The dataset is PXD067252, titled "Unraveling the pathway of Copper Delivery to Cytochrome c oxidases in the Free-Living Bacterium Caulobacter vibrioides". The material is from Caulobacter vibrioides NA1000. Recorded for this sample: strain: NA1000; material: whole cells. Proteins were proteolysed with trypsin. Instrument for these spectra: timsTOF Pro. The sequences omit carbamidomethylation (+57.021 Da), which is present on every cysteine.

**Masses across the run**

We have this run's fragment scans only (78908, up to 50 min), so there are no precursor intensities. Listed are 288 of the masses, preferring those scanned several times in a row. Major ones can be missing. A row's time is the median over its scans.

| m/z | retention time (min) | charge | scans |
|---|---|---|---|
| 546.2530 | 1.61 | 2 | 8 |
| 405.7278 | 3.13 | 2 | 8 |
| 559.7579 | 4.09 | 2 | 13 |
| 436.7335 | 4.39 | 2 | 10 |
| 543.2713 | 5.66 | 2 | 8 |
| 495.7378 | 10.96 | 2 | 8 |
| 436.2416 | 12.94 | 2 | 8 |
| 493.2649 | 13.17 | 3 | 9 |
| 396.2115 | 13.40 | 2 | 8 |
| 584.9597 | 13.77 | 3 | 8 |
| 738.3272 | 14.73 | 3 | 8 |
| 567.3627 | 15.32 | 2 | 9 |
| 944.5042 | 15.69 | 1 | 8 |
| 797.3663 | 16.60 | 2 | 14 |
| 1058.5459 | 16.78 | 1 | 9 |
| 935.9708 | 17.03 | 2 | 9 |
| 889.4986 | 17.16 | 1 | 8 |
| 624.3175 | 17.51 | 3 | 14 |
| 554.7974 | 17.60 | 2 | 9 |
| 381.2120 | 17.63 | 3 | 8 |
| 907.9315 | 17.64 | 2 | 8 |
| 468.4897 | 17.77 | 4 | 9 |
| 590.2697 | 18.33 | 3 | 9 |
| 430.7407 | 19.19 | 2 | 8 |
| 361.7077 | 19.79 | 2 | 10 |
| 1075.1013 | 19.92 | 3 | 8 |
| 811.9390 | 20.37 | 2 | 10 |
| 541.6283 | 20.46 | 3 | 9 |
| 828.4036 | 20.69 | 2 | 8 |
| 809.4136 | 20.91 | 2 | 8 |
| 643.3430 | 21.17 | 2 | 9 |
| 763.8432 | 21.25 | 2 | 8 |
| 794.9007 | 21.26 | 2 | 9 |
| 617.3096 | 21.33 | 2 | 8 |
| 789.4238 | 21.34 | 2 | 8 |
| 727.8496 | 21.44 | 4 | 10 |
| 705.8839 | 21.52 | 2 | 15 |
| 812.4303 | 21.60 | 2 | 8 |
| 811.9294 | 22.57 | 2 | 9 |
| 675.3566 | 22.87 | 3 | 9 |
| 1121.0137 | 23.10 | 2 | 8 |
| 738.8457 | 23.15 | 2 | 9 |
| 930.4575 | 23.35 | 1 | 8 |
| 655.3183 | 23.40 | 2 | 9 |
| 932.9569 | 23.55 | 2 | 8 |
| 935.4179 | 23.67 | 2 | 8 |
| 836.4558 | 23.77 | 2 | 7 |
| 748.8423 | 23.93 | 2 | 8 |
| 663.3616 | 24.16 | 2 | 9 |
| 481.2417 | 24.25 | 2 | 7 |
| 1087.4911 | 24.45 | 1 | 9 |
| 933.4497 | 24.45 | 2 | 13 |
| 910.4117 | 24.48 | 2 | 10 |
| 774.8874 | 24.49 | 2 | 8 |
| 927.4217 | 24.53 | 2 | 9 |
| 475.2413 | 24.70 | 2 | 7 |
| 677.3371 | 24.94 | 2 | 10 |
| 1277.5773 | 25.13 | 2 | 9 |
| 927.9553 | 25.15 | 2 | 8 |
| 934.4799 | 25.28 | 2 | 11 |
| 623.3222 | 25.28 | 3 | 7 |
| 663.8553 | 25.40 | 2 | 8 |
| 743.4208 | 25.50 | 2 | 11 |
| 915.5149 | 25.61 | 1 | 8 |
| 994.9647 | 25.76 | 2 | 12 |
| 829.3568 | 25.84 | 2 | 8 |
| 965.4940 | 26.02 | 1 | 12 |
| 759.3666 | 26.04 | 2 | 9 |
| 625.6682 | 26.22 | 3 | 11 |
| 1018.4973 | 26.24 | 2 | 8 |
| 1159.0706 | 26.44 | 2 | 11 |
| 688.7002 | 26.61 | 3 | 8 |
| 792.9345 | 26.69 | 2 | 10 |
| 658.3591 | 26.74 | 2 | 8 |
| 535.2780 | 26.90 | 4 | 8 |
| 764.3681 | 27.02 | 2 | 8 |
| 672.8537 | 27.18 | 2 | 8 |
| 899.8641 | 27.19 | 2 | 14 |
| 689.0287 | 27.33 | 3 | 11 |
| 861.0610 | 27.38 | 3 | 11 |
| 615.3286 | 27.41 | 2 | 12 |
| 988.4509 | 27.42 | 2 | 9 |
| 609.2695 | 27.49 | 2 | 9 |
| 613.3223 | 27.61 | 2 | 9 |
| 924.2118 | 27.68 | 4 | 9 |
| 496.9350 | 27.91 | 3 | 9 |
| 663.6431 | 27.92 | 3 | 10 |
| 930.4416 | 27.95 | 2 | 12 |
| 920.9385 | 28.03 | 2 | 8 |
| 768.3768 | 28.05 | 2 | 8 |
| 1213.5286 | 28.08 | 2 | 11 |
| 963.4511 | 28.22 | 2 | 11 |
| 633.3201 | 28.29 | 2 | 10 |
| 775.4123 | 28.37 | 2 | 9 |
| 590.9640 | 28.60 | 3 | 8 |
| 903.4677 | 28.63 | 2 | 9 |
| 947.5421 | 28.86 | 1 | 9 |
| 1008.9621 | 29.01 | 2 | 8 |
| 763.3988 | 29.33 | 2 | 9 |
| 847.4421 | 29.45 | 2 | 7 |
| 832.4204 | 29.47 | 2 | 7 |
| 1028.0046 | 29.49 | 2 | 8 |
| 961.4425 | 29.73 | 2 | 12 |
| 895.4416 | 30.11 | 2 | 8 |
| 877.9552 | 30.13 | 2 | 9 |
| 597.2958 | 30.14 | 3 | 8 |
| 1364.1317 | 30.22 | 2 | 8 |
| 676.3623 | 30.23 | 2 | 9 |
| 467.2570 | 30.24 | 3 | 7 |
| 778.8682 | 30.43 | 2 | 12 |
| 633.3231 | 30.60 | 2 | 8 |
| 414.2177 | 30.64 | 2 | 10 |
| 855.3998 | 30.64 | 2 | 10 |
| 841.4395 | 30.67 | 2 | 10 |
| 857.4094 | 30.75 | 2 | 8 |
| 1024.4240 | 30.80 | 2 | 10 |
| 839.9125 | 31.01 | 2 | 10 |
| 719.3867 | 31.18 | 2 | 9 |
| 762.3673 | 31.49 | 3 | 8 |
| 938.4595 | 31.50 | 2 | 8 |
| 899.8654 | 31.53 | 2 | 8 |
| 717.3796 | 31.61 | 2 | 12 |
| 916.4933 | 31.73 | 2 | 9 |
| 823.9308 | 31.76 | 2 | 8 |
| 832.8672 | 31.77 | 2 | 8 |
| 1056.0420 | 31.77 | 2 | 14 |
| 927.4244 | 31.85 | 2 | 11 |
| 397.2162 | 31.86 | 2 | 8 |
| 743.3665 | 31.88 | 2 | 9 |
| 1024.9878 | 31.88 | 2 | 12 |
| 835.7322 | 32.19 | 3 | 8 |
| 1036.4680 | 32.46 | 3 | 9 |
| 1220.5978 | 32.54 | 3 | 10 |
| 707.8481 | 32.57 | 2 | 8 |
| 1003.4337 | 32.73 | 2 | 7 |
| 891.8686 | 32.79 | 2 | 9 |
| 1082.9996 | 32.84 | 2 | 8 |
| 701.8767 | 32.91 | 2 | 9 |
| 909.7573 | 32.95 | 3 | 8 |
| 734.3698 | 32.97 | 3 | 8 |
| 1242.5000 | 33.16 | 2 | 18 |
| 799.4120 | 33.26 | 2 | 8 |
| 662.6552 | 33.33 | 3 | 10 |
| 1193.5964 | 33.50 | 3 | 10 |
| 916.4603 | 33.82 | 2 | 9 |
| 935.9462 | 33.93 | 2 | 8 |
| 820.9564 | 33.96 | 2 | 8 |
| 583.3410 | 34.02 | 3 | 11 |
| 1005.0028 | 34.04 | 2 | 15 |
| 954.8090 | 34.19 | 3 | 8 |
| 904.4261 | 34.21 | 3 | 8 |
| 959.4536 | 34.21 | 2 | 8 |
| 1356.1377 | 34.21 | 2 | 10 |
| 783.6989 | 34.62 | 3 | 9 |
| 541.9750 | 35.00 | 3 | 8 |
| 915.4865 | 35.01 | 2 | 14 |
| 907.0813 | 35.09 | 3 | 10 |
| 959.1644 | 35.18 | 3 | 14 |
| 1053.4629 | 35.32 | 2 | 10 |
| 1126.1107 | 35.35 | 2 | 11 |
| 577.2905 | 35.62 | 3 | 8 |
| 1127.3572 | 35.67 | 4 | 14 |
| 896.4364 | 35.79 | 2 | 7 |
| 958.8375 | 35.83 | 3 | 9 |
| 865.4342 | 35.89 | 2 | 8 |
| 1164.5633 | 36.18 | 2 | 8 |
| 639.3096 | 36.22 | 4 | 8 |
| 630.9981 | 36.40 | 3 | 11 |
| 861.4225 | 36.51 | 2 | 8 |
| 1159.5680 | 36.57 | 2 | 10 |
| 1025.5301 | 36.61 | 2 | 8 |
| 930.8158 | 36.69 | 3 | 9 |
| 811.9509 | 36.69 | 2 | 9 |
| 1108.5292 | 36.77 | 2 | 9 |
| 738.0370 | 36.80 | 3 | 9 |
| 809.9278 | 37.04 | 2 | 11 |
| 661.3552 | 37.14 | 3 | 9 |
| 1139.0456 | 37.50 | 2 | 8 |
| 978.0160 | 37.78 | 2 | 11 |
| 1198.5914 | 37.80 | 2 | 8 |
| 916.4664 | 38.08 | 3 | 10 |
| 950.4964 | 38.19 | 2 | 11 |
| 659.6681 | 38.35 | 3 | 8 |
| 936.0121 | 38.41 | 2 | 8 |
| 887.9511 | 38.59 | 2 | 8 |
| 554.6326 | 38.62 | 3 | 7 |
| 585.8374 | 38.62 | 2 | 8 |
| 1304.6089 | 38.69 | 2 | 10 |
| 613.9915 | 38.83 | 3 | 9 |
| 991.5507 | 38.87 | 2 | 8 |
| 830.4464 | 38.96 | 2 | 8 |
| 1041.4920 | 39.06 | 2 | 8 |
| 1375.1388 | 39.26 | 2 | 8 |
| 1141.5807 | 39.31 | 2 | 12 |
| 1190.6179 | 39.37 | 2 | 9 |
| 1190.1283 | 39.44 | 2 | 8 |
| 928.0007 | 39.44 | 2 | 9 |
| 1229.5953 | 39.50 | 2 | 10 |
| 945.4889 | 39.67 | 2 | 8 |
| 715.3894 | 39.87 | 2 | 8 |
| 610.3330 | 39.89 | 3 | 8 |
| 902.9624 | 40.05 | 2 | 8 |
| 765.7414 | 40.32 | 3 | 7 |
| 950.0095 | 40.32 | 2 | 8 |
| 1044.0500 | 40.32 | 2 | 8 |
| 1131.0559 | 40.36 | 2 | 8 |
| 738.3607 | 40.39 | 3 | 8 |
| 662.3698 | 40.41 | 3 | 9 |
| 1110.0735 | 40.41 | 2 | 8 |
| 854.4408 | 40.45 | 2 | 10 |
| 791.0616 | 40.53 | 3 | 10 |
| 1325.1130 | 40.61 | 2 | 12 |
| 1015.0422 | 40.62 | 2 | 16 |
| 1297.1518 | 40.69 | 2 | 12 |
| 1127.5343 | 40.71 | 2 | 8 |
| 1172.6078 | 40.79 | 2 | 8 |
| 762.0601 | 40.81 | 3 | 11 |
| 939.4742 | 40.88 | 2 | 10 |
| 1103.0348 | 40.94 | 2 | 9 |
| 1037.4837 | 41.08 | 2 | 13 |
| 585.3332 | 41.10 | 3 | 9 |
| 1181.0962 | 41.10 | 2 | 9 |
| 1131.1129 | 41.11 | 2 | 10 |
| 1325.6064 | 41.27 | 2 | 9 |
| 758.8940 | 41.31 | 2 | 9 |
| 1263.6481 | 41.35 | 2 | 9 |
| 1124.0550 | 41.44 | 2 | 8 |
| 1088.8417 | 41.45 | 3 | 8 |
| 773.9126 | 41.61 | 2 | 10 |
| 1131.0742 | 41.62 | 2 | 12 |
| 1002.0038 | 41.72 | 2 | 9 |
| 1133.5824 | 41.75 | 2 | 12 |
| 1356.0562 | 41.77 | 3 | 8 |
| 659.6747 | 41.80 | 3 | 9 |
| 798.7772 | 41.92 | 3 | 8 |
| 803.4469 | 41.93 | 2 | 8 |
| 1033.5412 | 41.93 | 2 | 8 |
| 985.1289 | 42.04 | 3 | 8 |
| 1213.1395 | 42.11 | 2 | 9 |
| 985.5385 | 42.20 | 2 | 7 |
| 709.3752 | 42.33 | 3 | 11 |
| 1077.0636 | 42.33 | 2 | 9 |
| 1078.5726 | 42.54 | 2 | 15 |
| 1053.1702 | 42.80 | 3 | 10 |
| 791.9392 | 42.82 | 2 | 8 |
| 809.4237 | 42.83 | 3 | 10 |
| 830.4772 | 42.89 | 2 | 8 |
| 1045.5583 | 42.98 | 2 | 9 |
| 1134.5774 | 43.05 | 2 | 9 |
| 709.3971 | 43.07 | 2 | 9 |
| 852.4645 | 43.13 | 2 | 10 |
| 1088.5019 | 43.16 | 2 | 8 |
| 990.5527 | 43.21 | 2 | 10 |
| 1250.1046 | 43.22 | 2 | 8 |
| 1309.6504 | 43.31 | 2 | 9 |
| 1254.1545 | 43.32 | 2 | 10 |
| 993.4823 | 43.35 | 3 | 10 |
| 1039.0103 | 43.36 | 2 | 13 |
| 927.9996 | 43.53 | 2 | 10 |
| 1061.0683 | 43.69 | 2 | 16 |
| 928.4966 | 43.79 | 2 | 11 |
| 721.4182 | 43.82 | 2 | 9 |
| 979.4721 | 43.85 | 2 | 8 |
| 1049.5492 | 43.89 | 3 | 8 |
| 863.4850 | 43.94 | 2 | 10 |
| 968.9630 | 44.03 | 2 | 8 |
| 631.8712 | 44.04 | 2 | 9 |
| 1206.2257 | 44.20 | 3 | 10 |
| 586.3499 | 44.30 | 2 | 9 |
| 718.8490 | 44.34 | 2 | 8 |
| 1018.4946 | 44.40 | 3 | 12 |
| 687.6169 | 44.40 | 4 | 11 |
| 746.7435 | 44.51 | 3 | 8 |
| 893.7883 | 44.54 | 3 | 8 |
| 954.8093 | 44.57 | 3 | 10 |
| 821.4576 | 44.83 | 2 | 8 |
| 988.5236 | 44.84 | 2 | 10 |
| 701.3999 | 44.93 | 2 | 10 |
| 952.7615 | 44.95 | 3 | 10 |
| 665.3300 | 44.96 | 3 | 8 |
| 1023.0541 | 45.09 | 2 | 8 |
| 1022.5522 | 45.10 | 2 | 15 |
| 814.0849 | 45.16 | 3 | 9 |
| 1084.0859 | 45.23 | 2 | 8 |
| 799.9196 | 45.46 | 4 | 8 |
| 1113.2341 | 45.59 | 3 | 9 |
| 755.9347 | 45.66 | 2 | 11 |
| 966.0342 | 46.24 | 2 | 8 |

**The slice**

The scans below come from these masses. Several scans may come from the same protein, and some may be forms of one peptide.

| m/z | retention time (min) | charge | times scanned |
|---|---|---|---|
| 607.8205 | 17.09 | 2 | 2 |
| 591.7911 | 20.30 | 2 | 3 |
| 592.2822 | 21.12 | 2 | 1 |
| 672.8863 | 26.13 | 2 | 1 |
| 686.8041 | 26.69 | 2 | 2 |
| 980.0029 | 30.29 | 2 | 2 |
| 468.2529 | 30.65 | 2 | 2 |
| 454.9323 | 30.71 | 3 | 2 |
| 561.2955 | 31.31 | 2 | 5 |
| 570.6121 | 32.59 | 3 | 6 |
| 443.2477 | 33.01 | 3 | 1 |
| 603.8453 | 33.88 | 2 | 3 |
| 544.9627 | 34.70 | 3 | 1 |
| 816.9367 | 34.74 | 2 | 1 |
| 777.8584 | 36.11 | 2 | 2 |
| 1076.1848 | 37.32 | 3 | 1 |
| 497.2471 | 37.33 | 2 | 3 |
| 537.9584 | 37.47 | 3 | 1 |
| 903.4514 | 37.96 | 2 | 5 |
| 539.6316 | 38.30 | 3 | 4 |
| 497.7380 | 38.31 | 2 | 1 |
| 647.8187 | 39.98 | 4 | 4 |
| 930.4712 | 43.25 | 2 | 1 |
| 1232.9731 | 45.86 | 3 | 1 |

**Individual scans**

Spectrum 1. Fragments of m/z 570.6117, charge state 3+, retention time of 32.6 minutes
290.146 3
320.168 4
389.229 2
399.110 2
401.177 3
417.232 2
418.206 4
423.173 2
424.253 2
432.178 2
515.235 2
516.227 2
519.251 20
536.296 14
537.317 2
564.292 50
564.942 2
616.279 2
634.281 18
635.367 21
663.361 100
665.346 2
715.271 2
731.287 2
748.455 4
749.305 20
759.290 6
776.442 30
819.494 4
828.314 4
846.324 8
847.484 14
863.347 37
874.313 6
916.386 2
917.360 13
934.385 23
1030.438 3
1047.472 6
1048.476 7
Top hit: RYPFVLANDDTQDR - 99%
Interpreted peaks:
ion	m/z
y2	290.146
b2	320.168
a3	389.229
y3-NH3	401.177
y3	418.206
y7-H2O++	423.173
y7++	432.178
y9-H2O++	515.235
y4	519.251
a4	536.296
b4	564.292
prec-NH3+++	564.942
y5	634.281
a5	635.367
b5	663.361
y6-H2O	731.287
a6	748.455
y6	749.305
b6	776.442
y7-NH3	846.324
b7	847.484
y7	863.347
y8-H2O	916.386
y8-NH3	917.360
y8	934.385
y9-NH3	1030.438
y9	1047.472
y9 13C	1048.476

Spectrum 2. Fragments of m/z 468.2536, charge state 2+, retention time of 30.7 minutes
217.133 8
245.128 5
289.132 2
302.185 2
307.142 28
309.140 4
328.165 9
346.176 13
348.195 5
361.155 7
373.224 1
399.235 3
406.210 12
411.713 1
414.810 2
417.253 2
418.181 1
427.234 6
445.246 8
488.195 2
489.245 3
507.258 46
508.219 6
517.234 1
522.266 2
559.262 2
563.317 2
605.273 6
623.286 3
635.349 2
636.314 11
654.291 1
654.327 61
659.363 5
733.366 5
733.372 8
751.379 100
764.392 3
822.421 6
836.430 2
Top hit: LAPFTVCK - 99%
Interpreted peaks:
ion	m/z
y4-H2O++	245.128
y2-H2O	289.132
y2	307.142
int. PFT-H2O	328.165
int. PFT	346.176
int. TVC	361.155
y3	406.210
y7++	411.713
int. PFTV	445.246
y4-H2O	489.245
y4	507.258
int. FTVC	508.219
int. PFTVC	605.273
y5-H2O	636.314
y5	654.327
y6-H2O	733.372
y6	751.379
y7	822.421

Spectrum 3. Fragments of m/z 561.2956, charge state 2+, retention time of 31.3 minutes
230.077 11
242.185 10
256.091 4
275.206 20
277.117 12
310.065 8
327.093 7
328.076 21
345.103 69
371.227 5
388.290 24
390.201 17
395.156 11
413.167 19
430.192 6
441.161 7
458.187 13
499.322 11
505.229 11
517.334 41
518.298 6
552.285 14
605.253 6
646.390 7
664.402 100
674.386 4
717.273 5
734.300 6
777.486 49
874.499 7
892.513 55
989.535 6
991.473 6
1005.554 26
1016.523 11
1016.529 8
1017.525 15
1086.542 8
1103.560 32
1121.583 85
Top hit: DNDLFELKK - 99%
Interpreted peaks:
ion	m/z
b2	230.077
int. LK	242.185
y2	275.206
int. FE	277.117
b3-H2O	327.093
b3-NH3	328.076
b3	345.103
int. ELK	371.227
y3	388.290
int. LFE	390.201
a4	430.192
b4-NH3	441.161
b4	458.187
y4-H2O	499.322
int. DLFE	505.229
y4	517.334
int. FELK	518.298
prec-H2O++	552.285
b5	605.253
y5-H2O	646.390
y5	664.402
b6-NH3	717.273
b6	734.300
y6	777.486
y7-H2O	874.499
y7	892.513
y8-NH3	989.535
prec	1121.583

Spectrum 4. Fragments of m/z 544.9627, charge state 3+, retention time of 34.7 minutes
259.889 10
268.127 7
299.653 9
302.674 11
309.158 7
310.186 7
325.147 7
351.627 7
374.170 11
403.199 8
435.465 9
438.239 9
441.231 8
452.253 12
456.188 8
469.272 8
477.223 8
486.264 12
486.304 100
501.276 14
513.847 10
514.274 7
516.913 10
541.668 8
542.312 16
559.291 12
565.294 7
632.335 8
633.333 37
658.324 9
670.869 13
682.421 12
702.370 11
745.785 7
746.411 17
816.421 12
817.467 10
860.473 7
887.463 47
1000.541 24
Top hit: TKPAFSPSALM[+15.9949]PLTR - 90%
Interpreted peaks:
ion	m/z
int. PAFS	403.199
y4-NH3	469.272
y4	486.304
y9++	501.276
b11-H2O++	565.294
b6	632.335
y5	633.333
y6-CH4SO	682.421
y13++	702.370
y6	746.411
b8	816.421
y7	817.467
b9	887.463
b10	1000.541

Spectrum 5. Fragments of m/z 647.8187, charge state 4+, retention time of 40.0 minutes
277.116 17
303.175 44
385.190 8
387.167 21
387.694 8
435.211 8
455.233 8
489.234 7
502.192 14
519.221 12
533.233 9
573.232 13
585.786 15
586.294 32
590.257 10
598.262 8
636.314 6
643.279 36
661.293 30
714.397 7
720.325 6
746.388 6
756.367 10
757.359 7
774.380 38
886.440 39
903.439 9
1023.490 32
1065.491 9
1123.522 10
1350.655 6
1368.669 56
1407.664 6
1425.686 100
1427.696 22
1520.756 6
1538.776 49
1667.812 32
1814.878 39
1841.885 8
Top hit: QGFADAALFEIGPTFHGDKPADQR - 99%
Interpreted peaks:
ion	m/z
int. FE	277.116
y2	303.175
b4-NH3	387.167
y8-NH3++	435.211
y4	489.234
b5-NH3	502.192
b5	519.221
b6-NH3	573.232
y10++	585.786
y5	586.294
b6	590.257
y11++	636.314
b7-H2O	643.279
b7	661.293
y6	714.397
a8	746.388
b8-H2O	756.367
b8-NH3	757.359
b8	774.380
y8	886.440
b9-H2O	903.439
y9	1023.490
y12-H2O	1350.655
y12	1368.669
y13-H2O	1407.664
y13	1425.686
y14-H2O	1520.756
y14	1538.776
y15	1667.812
y16	1814.878

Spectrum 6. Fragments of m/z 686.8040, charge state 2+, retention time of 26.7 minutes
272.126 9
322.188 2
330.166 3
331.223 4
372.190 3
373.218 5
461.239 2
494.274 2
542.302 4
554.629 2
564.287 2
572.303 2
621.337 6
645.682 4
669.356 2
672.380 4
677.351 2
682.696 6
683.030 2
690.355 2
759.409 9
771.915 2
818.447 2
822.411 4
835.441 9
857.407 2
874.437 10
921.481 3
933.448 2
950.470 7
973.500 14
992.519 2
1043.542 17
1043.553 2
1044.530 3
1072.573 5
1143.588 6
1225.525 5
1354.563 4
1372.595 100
Top hit: FCDDFEVERR - 90%
Interpreted peaks:
ion	m/z
y2	331.223
y4-NH3	542.302
y6	835.441
y7-NH3	933.448
y7	950.470
y9	1225.525
prec	1372.595

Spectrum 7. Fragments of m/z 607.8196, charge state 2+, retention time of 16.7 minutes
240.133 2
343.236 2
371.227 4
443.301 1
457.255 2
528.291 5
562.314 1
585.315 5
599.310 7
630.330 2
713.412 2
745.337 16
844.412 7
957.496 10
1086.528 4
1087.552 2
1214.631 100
Top hit: KEIVCGAPNAR - 99%
Interpreted peaks:
ion	m/z
b2-H2O	240.133
a3	343.236
b3	371.227
y4	457.255
y5	528.291
y6	585.315
prec-NH3++	599.310
b5	630.330
y7	745.337
y8	844.412
y9	957.496
y10	1086.528
prec	1214.631

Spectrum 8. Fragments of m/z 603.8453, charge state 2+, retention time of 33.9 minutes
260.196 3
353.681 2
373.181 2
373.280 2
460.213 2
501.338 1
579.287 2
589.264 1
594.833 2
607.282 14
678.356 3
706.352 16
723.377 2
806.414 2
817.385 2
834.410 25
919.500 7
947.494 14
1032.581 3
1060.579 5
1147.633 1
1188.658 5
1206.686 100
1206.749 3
Top hit: RTDSFVQILK - 99%
Interpreted peaks:
ion	m/z
y2	260.196
b6++	353.681
b3	373.181
y3	373.280
b4	460.213
y4	501.338
a5	579.287
prec-H2O++	594.833
b5	607.282
a6	678.356
b6	706.352
a7	806.414
b7-NH3	817.385
b7	834.410
a8	919.500
b8	947.494
y9-H2O	1032.581
b9	1060.579
prec	1206.686

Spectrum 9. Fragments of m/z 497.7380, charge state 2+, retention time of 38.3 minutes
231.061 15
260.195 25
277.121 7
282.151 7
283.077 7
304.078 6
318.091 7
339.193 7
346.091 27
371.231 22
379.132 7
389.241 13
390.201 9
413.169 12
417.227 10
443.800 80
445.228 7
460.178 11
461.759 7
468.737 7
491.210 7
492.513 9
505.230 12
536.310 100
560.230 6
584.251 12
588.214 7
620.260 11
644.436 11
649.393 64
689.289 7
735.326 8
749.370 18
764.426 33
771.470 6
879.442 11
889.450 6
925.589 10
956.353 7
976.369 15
Top hit: DN[+0.9840]DLFELK - 98%
Interpreted peaks:
ion	m/z
b2	231.061
y2	260.195
int. FE	277.121
a3	318.091
b3	346.091
y3-H2O	371.231
y3	389.241
int. LFE	390.201
int. DLFE	505.230
y4	536.310
y5	649.393
y6	764.426
y7	879.442

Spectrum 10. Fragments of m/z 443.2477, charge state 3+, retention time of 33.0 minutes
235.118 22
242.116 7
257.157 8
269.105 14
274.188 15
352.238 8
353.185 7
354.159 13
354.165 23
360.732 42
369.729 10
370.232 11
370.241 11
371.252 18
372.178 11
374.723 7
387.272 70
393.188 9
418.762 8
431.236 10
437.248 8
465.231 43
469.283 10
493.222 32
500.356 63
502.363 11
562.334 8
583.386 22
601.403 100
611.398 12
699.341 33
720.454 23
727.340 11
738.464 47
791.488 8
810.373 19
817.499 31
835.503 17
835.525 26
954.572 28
Top hit: [-17.0265]-QLMHPHTLIVR - 99%
Interpreted peaks:
ion	m/z
int. HP	235.118
int. MH	269.105
y2	274.188
y6-H2O++	360.732
y3-NH3	370.241
int. HPH	372.178
y3	387.272
prec-H2O+++	437.248
a4	465.231
b4	493.222
y4	500.356
int. PHTLI	562.334
y5	601.403
a6	699.341
y6-H2O	720.454
b6	727.340
y6	738.464
b7-H2O	810.373
y7-H2O	817.499
y8-H2O	954.572

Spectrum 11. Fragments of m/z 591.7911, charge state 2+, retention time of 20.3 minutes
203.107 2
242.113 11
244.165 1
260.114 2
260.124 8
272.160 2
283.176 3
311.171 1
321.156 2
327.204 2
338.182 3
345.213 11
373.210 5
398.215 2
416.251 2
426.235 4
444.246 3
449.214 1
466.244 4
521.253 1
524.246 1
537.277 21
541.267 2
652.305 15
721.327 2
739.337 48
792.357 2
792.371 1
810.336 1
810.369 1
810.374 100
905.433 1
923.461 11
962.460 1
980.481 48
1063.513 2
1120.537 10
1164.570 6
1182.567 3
Top hit: TTGIASDAQYR - 99%
Interpreted peaks:
ion	m/z
b2	203.107
b3-H2O	242.113
b3	260.124
int. TGI	272.160
y2-NH3	321.156
y2	338.182
a4	345.213
b4	373.210
a5	416.251
b5-H2O	426.235
b5	444.246
y3-NH3	449.214
y3	466.244
y4	537.277
y10++	541.267
y5	652.305
y6-H2O	721.327
y6	739.337
y7-H2O	792.357
y7	810.374
y8	923.461
y9-H2O	962.460
y9	980.481
y10-H2O	1063.513

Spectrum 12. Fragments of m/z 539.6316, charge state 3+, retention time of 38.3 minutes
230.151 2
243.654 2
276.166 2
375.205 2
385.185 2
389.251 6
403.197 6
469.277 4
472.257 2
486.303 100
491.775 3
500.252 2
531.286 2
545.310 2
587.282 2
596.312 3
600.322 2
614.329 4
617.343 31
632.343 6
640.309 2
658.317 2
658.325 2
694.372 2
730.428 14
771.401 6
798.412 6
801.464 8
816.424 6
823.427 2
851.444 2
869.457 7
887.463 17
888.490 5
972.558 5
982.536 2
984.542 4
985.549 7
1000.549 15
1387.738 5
Against scan 4, this peptide measures about 15.99 Da lighter. Recurring here: that scan's b6, b8, b9, b10 and y4. Shifted by that mass, divided by the ion's charge: scan 4's y5 to 617.343, y6 to 730.428, y7 to 801.464, y13++ to 694.372.
Top hit: TKPAFSPSALMPLTR - 99%
Interpreted peaks:
ion	m/z
b2	230.151
y4++	243.654
y2	276.166
y3	389.251
int. PAFS	403.197
y4-NH3	469.277
y4	486.303
b10-H2O++	491.775
int. PAFSP	500.252
b5	545.310
int. PAFSPS	587.282
y5-NH3	600.322
b6-H2O	614.329
y5	617.343
b6	632.343
y13++	694.372
y6	730.428
b8-H2O	798.412
y7	801.464
b8	816.424
b9-H2O	869.457
b9	887.463
y8	888.490
b10-H2O	982.536
y9	985.549
b10	1000.549
y13	1387.738

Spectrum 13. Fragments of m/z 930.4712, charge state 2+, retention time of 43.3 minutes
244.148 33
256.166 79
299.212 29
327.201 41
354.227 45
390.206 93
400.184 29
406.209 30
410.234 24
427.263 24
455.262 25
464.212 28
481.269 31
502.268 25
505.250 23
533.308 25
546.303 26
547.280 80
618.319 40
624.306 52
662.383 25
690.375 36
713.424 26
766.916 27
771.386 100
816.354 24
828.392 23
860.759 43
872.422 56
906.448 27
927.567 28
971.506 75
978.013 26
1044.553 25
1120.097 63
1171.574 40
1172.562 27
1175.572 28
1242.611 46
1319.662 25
Top hit: ALAAAGYAEAVTFSFTNR - 99%
Interpreted peaks:
ion	m/z
b3	256.166
b4	327.201
y3	390.206
b6	455.262
b7	618.319
y5	624.306
y6	771.386
y7	872.422
y8	971.506
y10	1171.574
y11	1242.611

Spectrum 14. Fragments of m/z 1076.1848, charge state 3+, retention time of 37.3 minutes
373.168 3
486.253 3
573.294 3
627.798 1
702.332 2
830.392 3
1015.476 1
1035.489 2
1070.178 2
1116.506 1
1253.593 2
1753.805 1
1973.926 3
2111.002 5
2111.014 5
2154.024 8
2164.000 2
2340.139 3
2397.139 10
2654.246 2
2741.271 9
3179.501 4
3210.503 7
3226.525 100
Top hit: GSDLLSEQGQTPLFDAKGEPTEYTQNCIK - 90%
Interpreted peaks:
ion	m/z
b4	373.168
b5	486.253
b6	573.294
b7	702.332
b8	830.392
b10	1015.476
prec-H2O+++	1070.178
b11	1116.506
y10	1253.593
y15	1753.805
b19	1973.926
y18	2111.014
b21-H2O	2154.024
y20	2340.139
y21	2397.139
y23	2654.246
y24	2741.271
prec	3226.525

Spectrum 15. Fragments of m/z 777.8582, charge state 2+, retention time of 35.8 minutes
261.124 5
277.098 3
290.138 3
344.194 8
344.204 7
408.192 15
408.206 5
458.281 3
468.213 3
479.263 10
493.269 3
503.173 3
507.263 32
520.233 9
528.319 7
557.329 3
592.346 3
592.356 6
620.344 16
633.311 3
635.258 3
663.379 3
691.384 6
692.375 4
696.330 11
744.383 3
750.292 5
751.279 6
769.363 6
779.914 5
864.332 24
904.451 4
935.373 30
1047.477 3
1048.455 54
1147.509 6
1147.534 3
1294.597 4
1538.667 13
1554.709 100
Top hit: YPFVLANDDTQ[+0.9840]DR - 95%
Interpreted peaks:
ion	m/z
b2	261.124
b3	408.192
a4	479.263
b4	507.263
y4	520.233
int. PFVLA	528.319
a5	592.346
b5	620.344
y5	635.258
b6	691.384
y12++	696.330
y6	750.292
y7	864.332
y8	935.373
y9	1048.455
y10	1147.534
y11	1294.597
prec	1554.709

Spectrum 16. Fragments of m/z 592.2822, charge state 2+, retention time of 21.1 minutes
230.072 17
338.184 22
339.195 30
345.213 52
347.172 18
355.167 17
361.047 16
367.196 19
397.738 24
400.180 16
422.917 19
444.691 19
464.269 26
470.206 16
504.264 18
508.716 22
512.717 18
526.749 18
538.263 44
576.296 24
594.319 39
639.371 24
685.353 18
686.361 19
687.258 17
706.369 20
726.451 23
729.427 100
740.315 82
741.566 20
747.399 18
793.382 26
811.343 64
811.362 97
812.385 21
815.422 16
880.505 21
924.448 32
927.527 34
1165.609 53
Against scan 11, the neutral mass is about 0.98 Da heavier. Shared peaks include that scan's y2. Moved by the same mass: scan 11's y4 to 538.263, y7 to 811.362, y8 to 924.448.
Top hit: TTGIASDAQ[+0.9840]YR - 98%
Interpreted peaks:
ion	m/z
y2	338.184
y4	538.263
y7	811.362
y8	924.448

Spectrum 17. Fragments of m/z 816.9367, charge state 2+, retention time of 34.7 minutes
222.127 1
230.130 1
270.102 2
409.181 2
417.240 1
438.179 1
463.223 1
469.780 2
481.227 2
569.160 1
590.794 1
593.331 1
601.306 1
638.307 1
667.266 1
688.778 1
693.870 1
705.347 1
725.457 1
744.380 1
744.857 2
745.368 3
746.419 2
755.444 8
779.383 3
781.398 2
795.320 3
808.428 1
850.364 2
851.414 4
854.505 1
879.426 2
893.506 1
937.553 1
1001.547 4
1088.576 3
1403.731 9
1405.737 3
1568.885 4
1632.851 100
Against scan 12, this peptide measures about 15.99 Da heavier. Moved by the same mass: scan 12's y6 to 746.419, y9 to 1001.547, y13 to 1403.731.
Top hit: TKPAFSPSALM[+15.9949]PLTR - 90%
Interpreted peaks:
ion	m/z
y13-NH3++	693.870
y6	746.419
prec-NH3++	808.428
y9-CH4SO	937.553
y9	1001.547
y10	1088.576
y13	1403.731

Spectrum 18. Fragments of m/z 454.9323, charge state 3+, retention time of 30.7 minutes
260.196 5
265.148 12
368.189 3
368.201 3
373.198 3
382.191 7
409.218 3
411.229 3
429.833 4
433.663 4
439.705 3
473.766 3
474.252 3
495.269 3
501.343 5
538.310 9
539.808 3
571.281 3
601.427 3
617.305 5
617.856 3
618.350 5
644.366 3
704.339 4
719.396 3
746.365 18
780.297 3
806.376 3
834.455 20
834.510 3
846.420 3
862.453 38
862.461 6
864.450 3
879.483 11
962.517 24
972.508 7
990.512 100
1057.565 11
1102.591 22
Relative to scan 8, this peptide measures about 156.10 Da heavier. Shared peaks include scan 8's y2 and y4. Shifted by that mass: scan 8's b6 to 862.453 (b7 here), b7 to 990.512 (b8 here).
Top hit: RRTDSFVQILK - 98%
Interpreted peaks:
ion	m/z
y2	260.196
b4++	265.148
b6++	382.191
y4	501.343
b6-NH3	746.365
a7	834.455
y7	834.510
b7	862.453
a8	962.517
b8-H2O	972.508
b8	990.512

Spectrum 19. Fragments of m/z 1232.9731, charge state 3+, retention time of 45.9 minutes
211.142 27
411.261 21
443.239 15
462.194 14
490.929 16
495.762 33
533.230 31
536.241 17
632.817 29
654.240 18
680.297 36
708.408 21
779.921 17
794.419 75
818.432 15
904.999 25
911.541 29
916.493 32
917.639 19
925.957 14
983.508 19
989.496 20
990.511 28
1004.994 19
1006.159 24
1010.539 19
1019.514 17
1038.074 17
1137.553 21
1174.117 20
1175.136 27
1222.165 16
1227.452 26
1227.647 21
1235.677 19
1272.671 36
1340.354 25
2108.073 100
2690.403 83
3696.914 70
Top hit: DKPYAFAAAGTAVPLTVSEFAPAALTFPVIFAGDDR - 60%
Interpreted peaks:
ion	m/z
int. VPLT	411.261
y4	462.194
y5	533.230
y6	680.297
y9	989.496
b24++	1174.117
b26-NH3++	1272.671
b21	2108.073
b27-H2O	2690.403

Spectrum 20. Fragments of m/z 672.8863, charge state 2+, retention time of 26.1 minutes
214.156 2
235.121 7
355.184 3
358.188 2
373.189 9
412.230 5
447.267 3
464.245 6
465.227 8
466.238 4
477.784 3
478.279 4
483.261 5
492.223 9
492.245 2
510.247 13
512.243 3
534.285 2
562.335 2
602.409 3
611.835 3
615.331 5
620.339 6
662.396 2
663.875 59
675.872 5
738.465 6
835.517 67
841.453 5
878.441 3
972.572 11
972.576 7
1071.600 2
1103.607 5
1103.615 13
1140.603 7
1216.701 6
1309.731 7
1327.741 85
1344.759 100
Top hit: QLMHPHTLIVR - 99%
Interpreted peaks:
ion	m/z
a2	214.156
b3-H2O	355.184
b3	373.189
y8-H2O++	477.784
y8-NH3++	478.279
b4-H2O	492.245
b4	510.247
int. PHTLI	562.335
prec-H2O++	663.875
y6	738.465
y7	835.517
y8	972.572
y9	1103.615
y10	1216.701
prec	1344.759

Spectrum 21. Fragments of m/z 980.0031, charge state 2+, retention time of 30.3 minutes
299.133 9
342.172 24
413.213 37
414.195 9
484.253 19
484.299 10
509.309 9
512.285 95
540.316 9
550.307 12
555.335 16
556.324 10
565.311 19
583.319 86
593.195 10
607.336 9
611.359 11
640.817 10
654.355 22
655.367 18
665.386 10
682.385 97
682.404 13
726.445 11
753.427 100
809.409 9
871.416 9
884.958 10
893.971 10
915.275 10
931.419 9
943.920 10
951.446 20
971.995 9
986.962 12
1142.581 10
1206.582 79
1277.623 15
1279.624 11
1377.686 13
Top hit: AAGAAAVAVAPGTASADM[+15.9949]ATIR - 90%
Interpreted peaks:
ion	m/z
b5	342.172
b6	413.213
int. PGTAS	414.195
b7	512.285
b8-H2O	565.311
b8	583.319
b9	682.385
b10	753.427
y17++	809.409
y9	951.446
y12-CH4SO	1142.581
y12	1206.582
y13	1277.623

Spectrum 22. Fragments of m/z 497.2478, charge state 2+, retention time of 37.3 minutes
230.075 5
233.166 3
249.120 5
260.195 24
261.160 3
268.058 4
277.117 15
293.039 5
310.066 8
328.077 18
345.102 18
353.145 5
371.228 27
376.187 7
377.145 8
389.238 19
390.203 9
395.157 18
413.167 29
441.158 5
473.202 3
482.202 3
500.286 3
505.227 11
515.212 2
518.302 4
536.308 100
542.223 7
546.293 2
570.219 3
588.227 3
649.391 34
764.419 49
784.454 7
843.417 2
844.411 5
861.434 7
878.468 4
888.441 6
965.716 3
Compared with scan 9, the neutral mass is about 0.98 Da lighter. The peaks in common include scan 9's y2, y3, y4, y5 and y6. Shifted by that mass: scan 9's b2 to 230.075, b3 to 345.102, y7 to 878.468.
Top hit: DNDLFELK - 99%
Interpreted peaks:
ion	m/z
b2	230.075
int. LF-CO	233.166
int. FE-CO	249.120
y2	260.195
int. LF	261.160
int. FE	277.117
b3-NH3	328.077
b3	345.102
y3-H2O	371.228
int. DLF	376.187
y3	389.238
int. LFE	390.203
b4-NH3	441.158
int. DLFE	505.227
y4-H2O	518.302
y4	536.308
b5-NH3	588.227
y5	649.391
y6	764.419
y7-NH3	861.434
y7	878.468

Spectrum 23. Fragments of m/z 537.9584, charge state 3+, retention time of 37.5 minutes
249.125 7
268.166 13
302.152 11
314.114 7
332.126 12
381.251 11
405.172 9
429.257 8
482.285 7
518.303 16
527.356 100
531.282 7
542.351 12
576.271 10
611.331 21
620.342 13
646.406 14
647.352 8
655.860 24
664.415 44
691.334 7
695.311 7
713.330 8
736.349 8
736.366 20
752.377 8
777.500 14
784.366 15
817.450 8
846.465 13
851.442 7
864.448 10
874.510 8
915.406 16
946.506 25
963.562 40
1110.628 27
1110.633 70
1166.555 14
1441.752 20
Top hit: AVMAEFGEIHPAVLK - 99%
Interpreted peaks:
ion	m/z
int. PAV	268.166
b3	302.152
int. MAE	332.126
int. PAVL	381.251
y9++	482.285
y5	527.356
y11-H2O++	611.331
y11++	620.342
y12-NH3++	647.352
y12++	655.860
y6	664.415
y7	777.500
y9	963.562
y10	1110.628
y13	1441.752

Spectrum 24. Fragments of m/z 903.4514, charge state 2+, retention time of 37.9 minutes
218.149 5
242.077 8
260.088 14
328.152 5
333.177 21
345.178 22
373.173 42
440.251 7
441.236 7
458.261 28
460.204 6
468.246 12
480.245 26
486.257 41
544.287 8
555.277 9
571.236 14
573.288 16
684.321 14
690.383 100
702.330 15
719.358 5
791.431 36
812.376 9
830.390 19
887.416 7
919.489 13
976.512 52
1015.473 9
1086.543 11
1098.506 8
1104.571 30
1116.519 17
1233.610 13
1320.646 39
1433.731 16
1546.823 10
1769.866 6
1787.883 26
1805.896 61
Relative to scan 14, the neutral mass is about 1420.64 Da lighter. Shared peaks include scan 14's b4, b5, b6, b7, b8, b10 and b11. Shifted by that mass: scan 14's y18 to 690.383 (y6 here), y20 to 919.489 (y8 here), y21 to 976.512 (y9 here), y23 to 1233.610 (y11 here), y24 to 1320.646 (y12 here).
Top hit: GSDLLSEQGQTPLFDAK - 99%
Interpreted peaks:
ion	m/z
y2	218.149
b3-H2O	242.077
b3	260.088
y3	333.177
a4	345.178
b4	373.173
int. QTPL	440.251
a5	458.261
b5-H2O	468.246
y4	480.245
b5	486.257
b6-H2O	555.277
b6	573.288
b7-H2O	684.321
y6	690.383
b7	702.330
y7	791.431
b8-H2O	812.376
b8	830.390
b9	887.416
y8	919.489
y9	976.512
b10	1015.473
b11-H2O	1098.506
y10	1104.571
b11	1116.519
y11	1233.610
y12	1320.646
y13	1433.731
y14	1546.823
prec	1805.896

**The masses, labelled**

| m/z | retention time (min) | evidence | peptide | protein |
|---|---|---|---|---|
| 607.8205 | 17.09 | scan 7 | KEIVCGAPNAR | pheT |
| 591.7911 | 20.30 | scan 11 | TTGIASDAQYR | pheT |
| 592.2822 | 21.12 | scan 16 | TTGIASDAQ[+0.9840]YR | pheT |
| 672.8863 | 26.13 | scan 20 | QLMHPHTLIVR | xylR |
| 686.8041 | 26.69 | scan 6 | FCDDFEVERR | SapC surface layer protein (A0A0H3C4Q7) |
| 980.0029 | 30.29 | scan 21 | AAGAAAVAVAPGTASADM[+15.9949]ATIR | xylR |
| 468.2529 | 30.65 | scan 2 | LAPFTVCK | pheT |
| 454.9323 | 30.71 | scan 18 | RRTDSFVQILK | SapC surface layer protein (A0A0H3C4Q7) |
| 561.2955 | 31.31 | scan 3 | DNDLFELKK | SapC surface layer protein (A0A0H3C4Q7) |
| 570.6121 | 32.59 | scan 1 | RYPFVLANDDTQDR | SapC surface layer protein (A0A0H3C4Q7) |
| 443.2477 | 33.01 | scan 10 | [-17.0265]-QLMHPHTLIVR | xylR |
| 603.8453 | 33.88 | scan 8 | RTDSFVQILK | SapC surface layer protein (A0A0H3C4Q7) |
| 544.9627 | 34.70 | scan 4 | TKPAFSPSALM[+15.9949]PLTR | pheT |
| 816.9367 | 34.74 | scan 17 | TKPAFSPSALM[+15.9949]PLTR | pheT |
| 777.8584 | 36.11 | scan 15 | YPFVLANDDTQ[+0.9840]DR | SapC surface layer protein (A0A0H3C4Q7) |
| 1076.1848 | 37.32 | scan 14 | GSDLLSEQGQTPLFDAKGEPTEYTQNCIK | SapC surface layer protein (A0A0H3C4Q7) |
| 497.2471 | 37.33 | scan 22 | DNDLFELK | SapC surface layer protein (A0A0H3C4Q7) |
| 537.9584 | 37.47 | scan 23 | AVMAEFGEIHPAVLK | pheT |
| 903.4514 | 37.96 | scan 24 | GSDLLSEQGQTPLFDAK | SapC surface layer protein (A0A0H3C4Q7) |
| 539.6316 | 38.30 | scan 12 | TKPAFSPSALMPLTR | pheT |
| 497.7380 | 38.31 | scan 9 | DN[+0.9840]DLFELK | SapC surface layer protein (A0A0H3C4Q7) |
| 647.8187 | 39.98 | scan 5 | QGFADAALFEIGPTFHGDKPADQR | pheT |
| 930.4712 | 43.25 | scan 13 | ALAAAGYAEAVTFSFTNR | pheT |
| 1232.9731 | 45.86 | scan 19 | DKPYAFAAAGTAVPLTVSEFAPAALTFPVIFAGDDR (uncertain) | SapC surface layer protein (A0A0H3C4Q7), if the peptide is right |

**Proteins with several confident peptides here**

- Scans 1, 3, 6, 8, 9, 14, 15, 18, 22 and 24: 9 peptides of SapC surface layer protein (CCNA_00215, A0A0H3C4Q7). These scans cover residues 106-119 and 127-184 of its 262 residues. Scan 19 may belong here too.
- Scans 2, 4, 5, 7, 11, 12, 13, 16, 17 and 23: 7 peptides of Phenylalanine--tRNA ligase beta subunit (pheT, Q9A9E5). These scans cover residues 42-49, 74-84, 353-363, 504-521, 565-588, 657-671 and 699-713 of its 799 residues.
- Scans 10, 20 and 21: 2 peptides of Transcriptional regulator xylR (xylR, A0A0H3CCI6). These scans cover residues 150-171 and 333-343 of its 351 residues.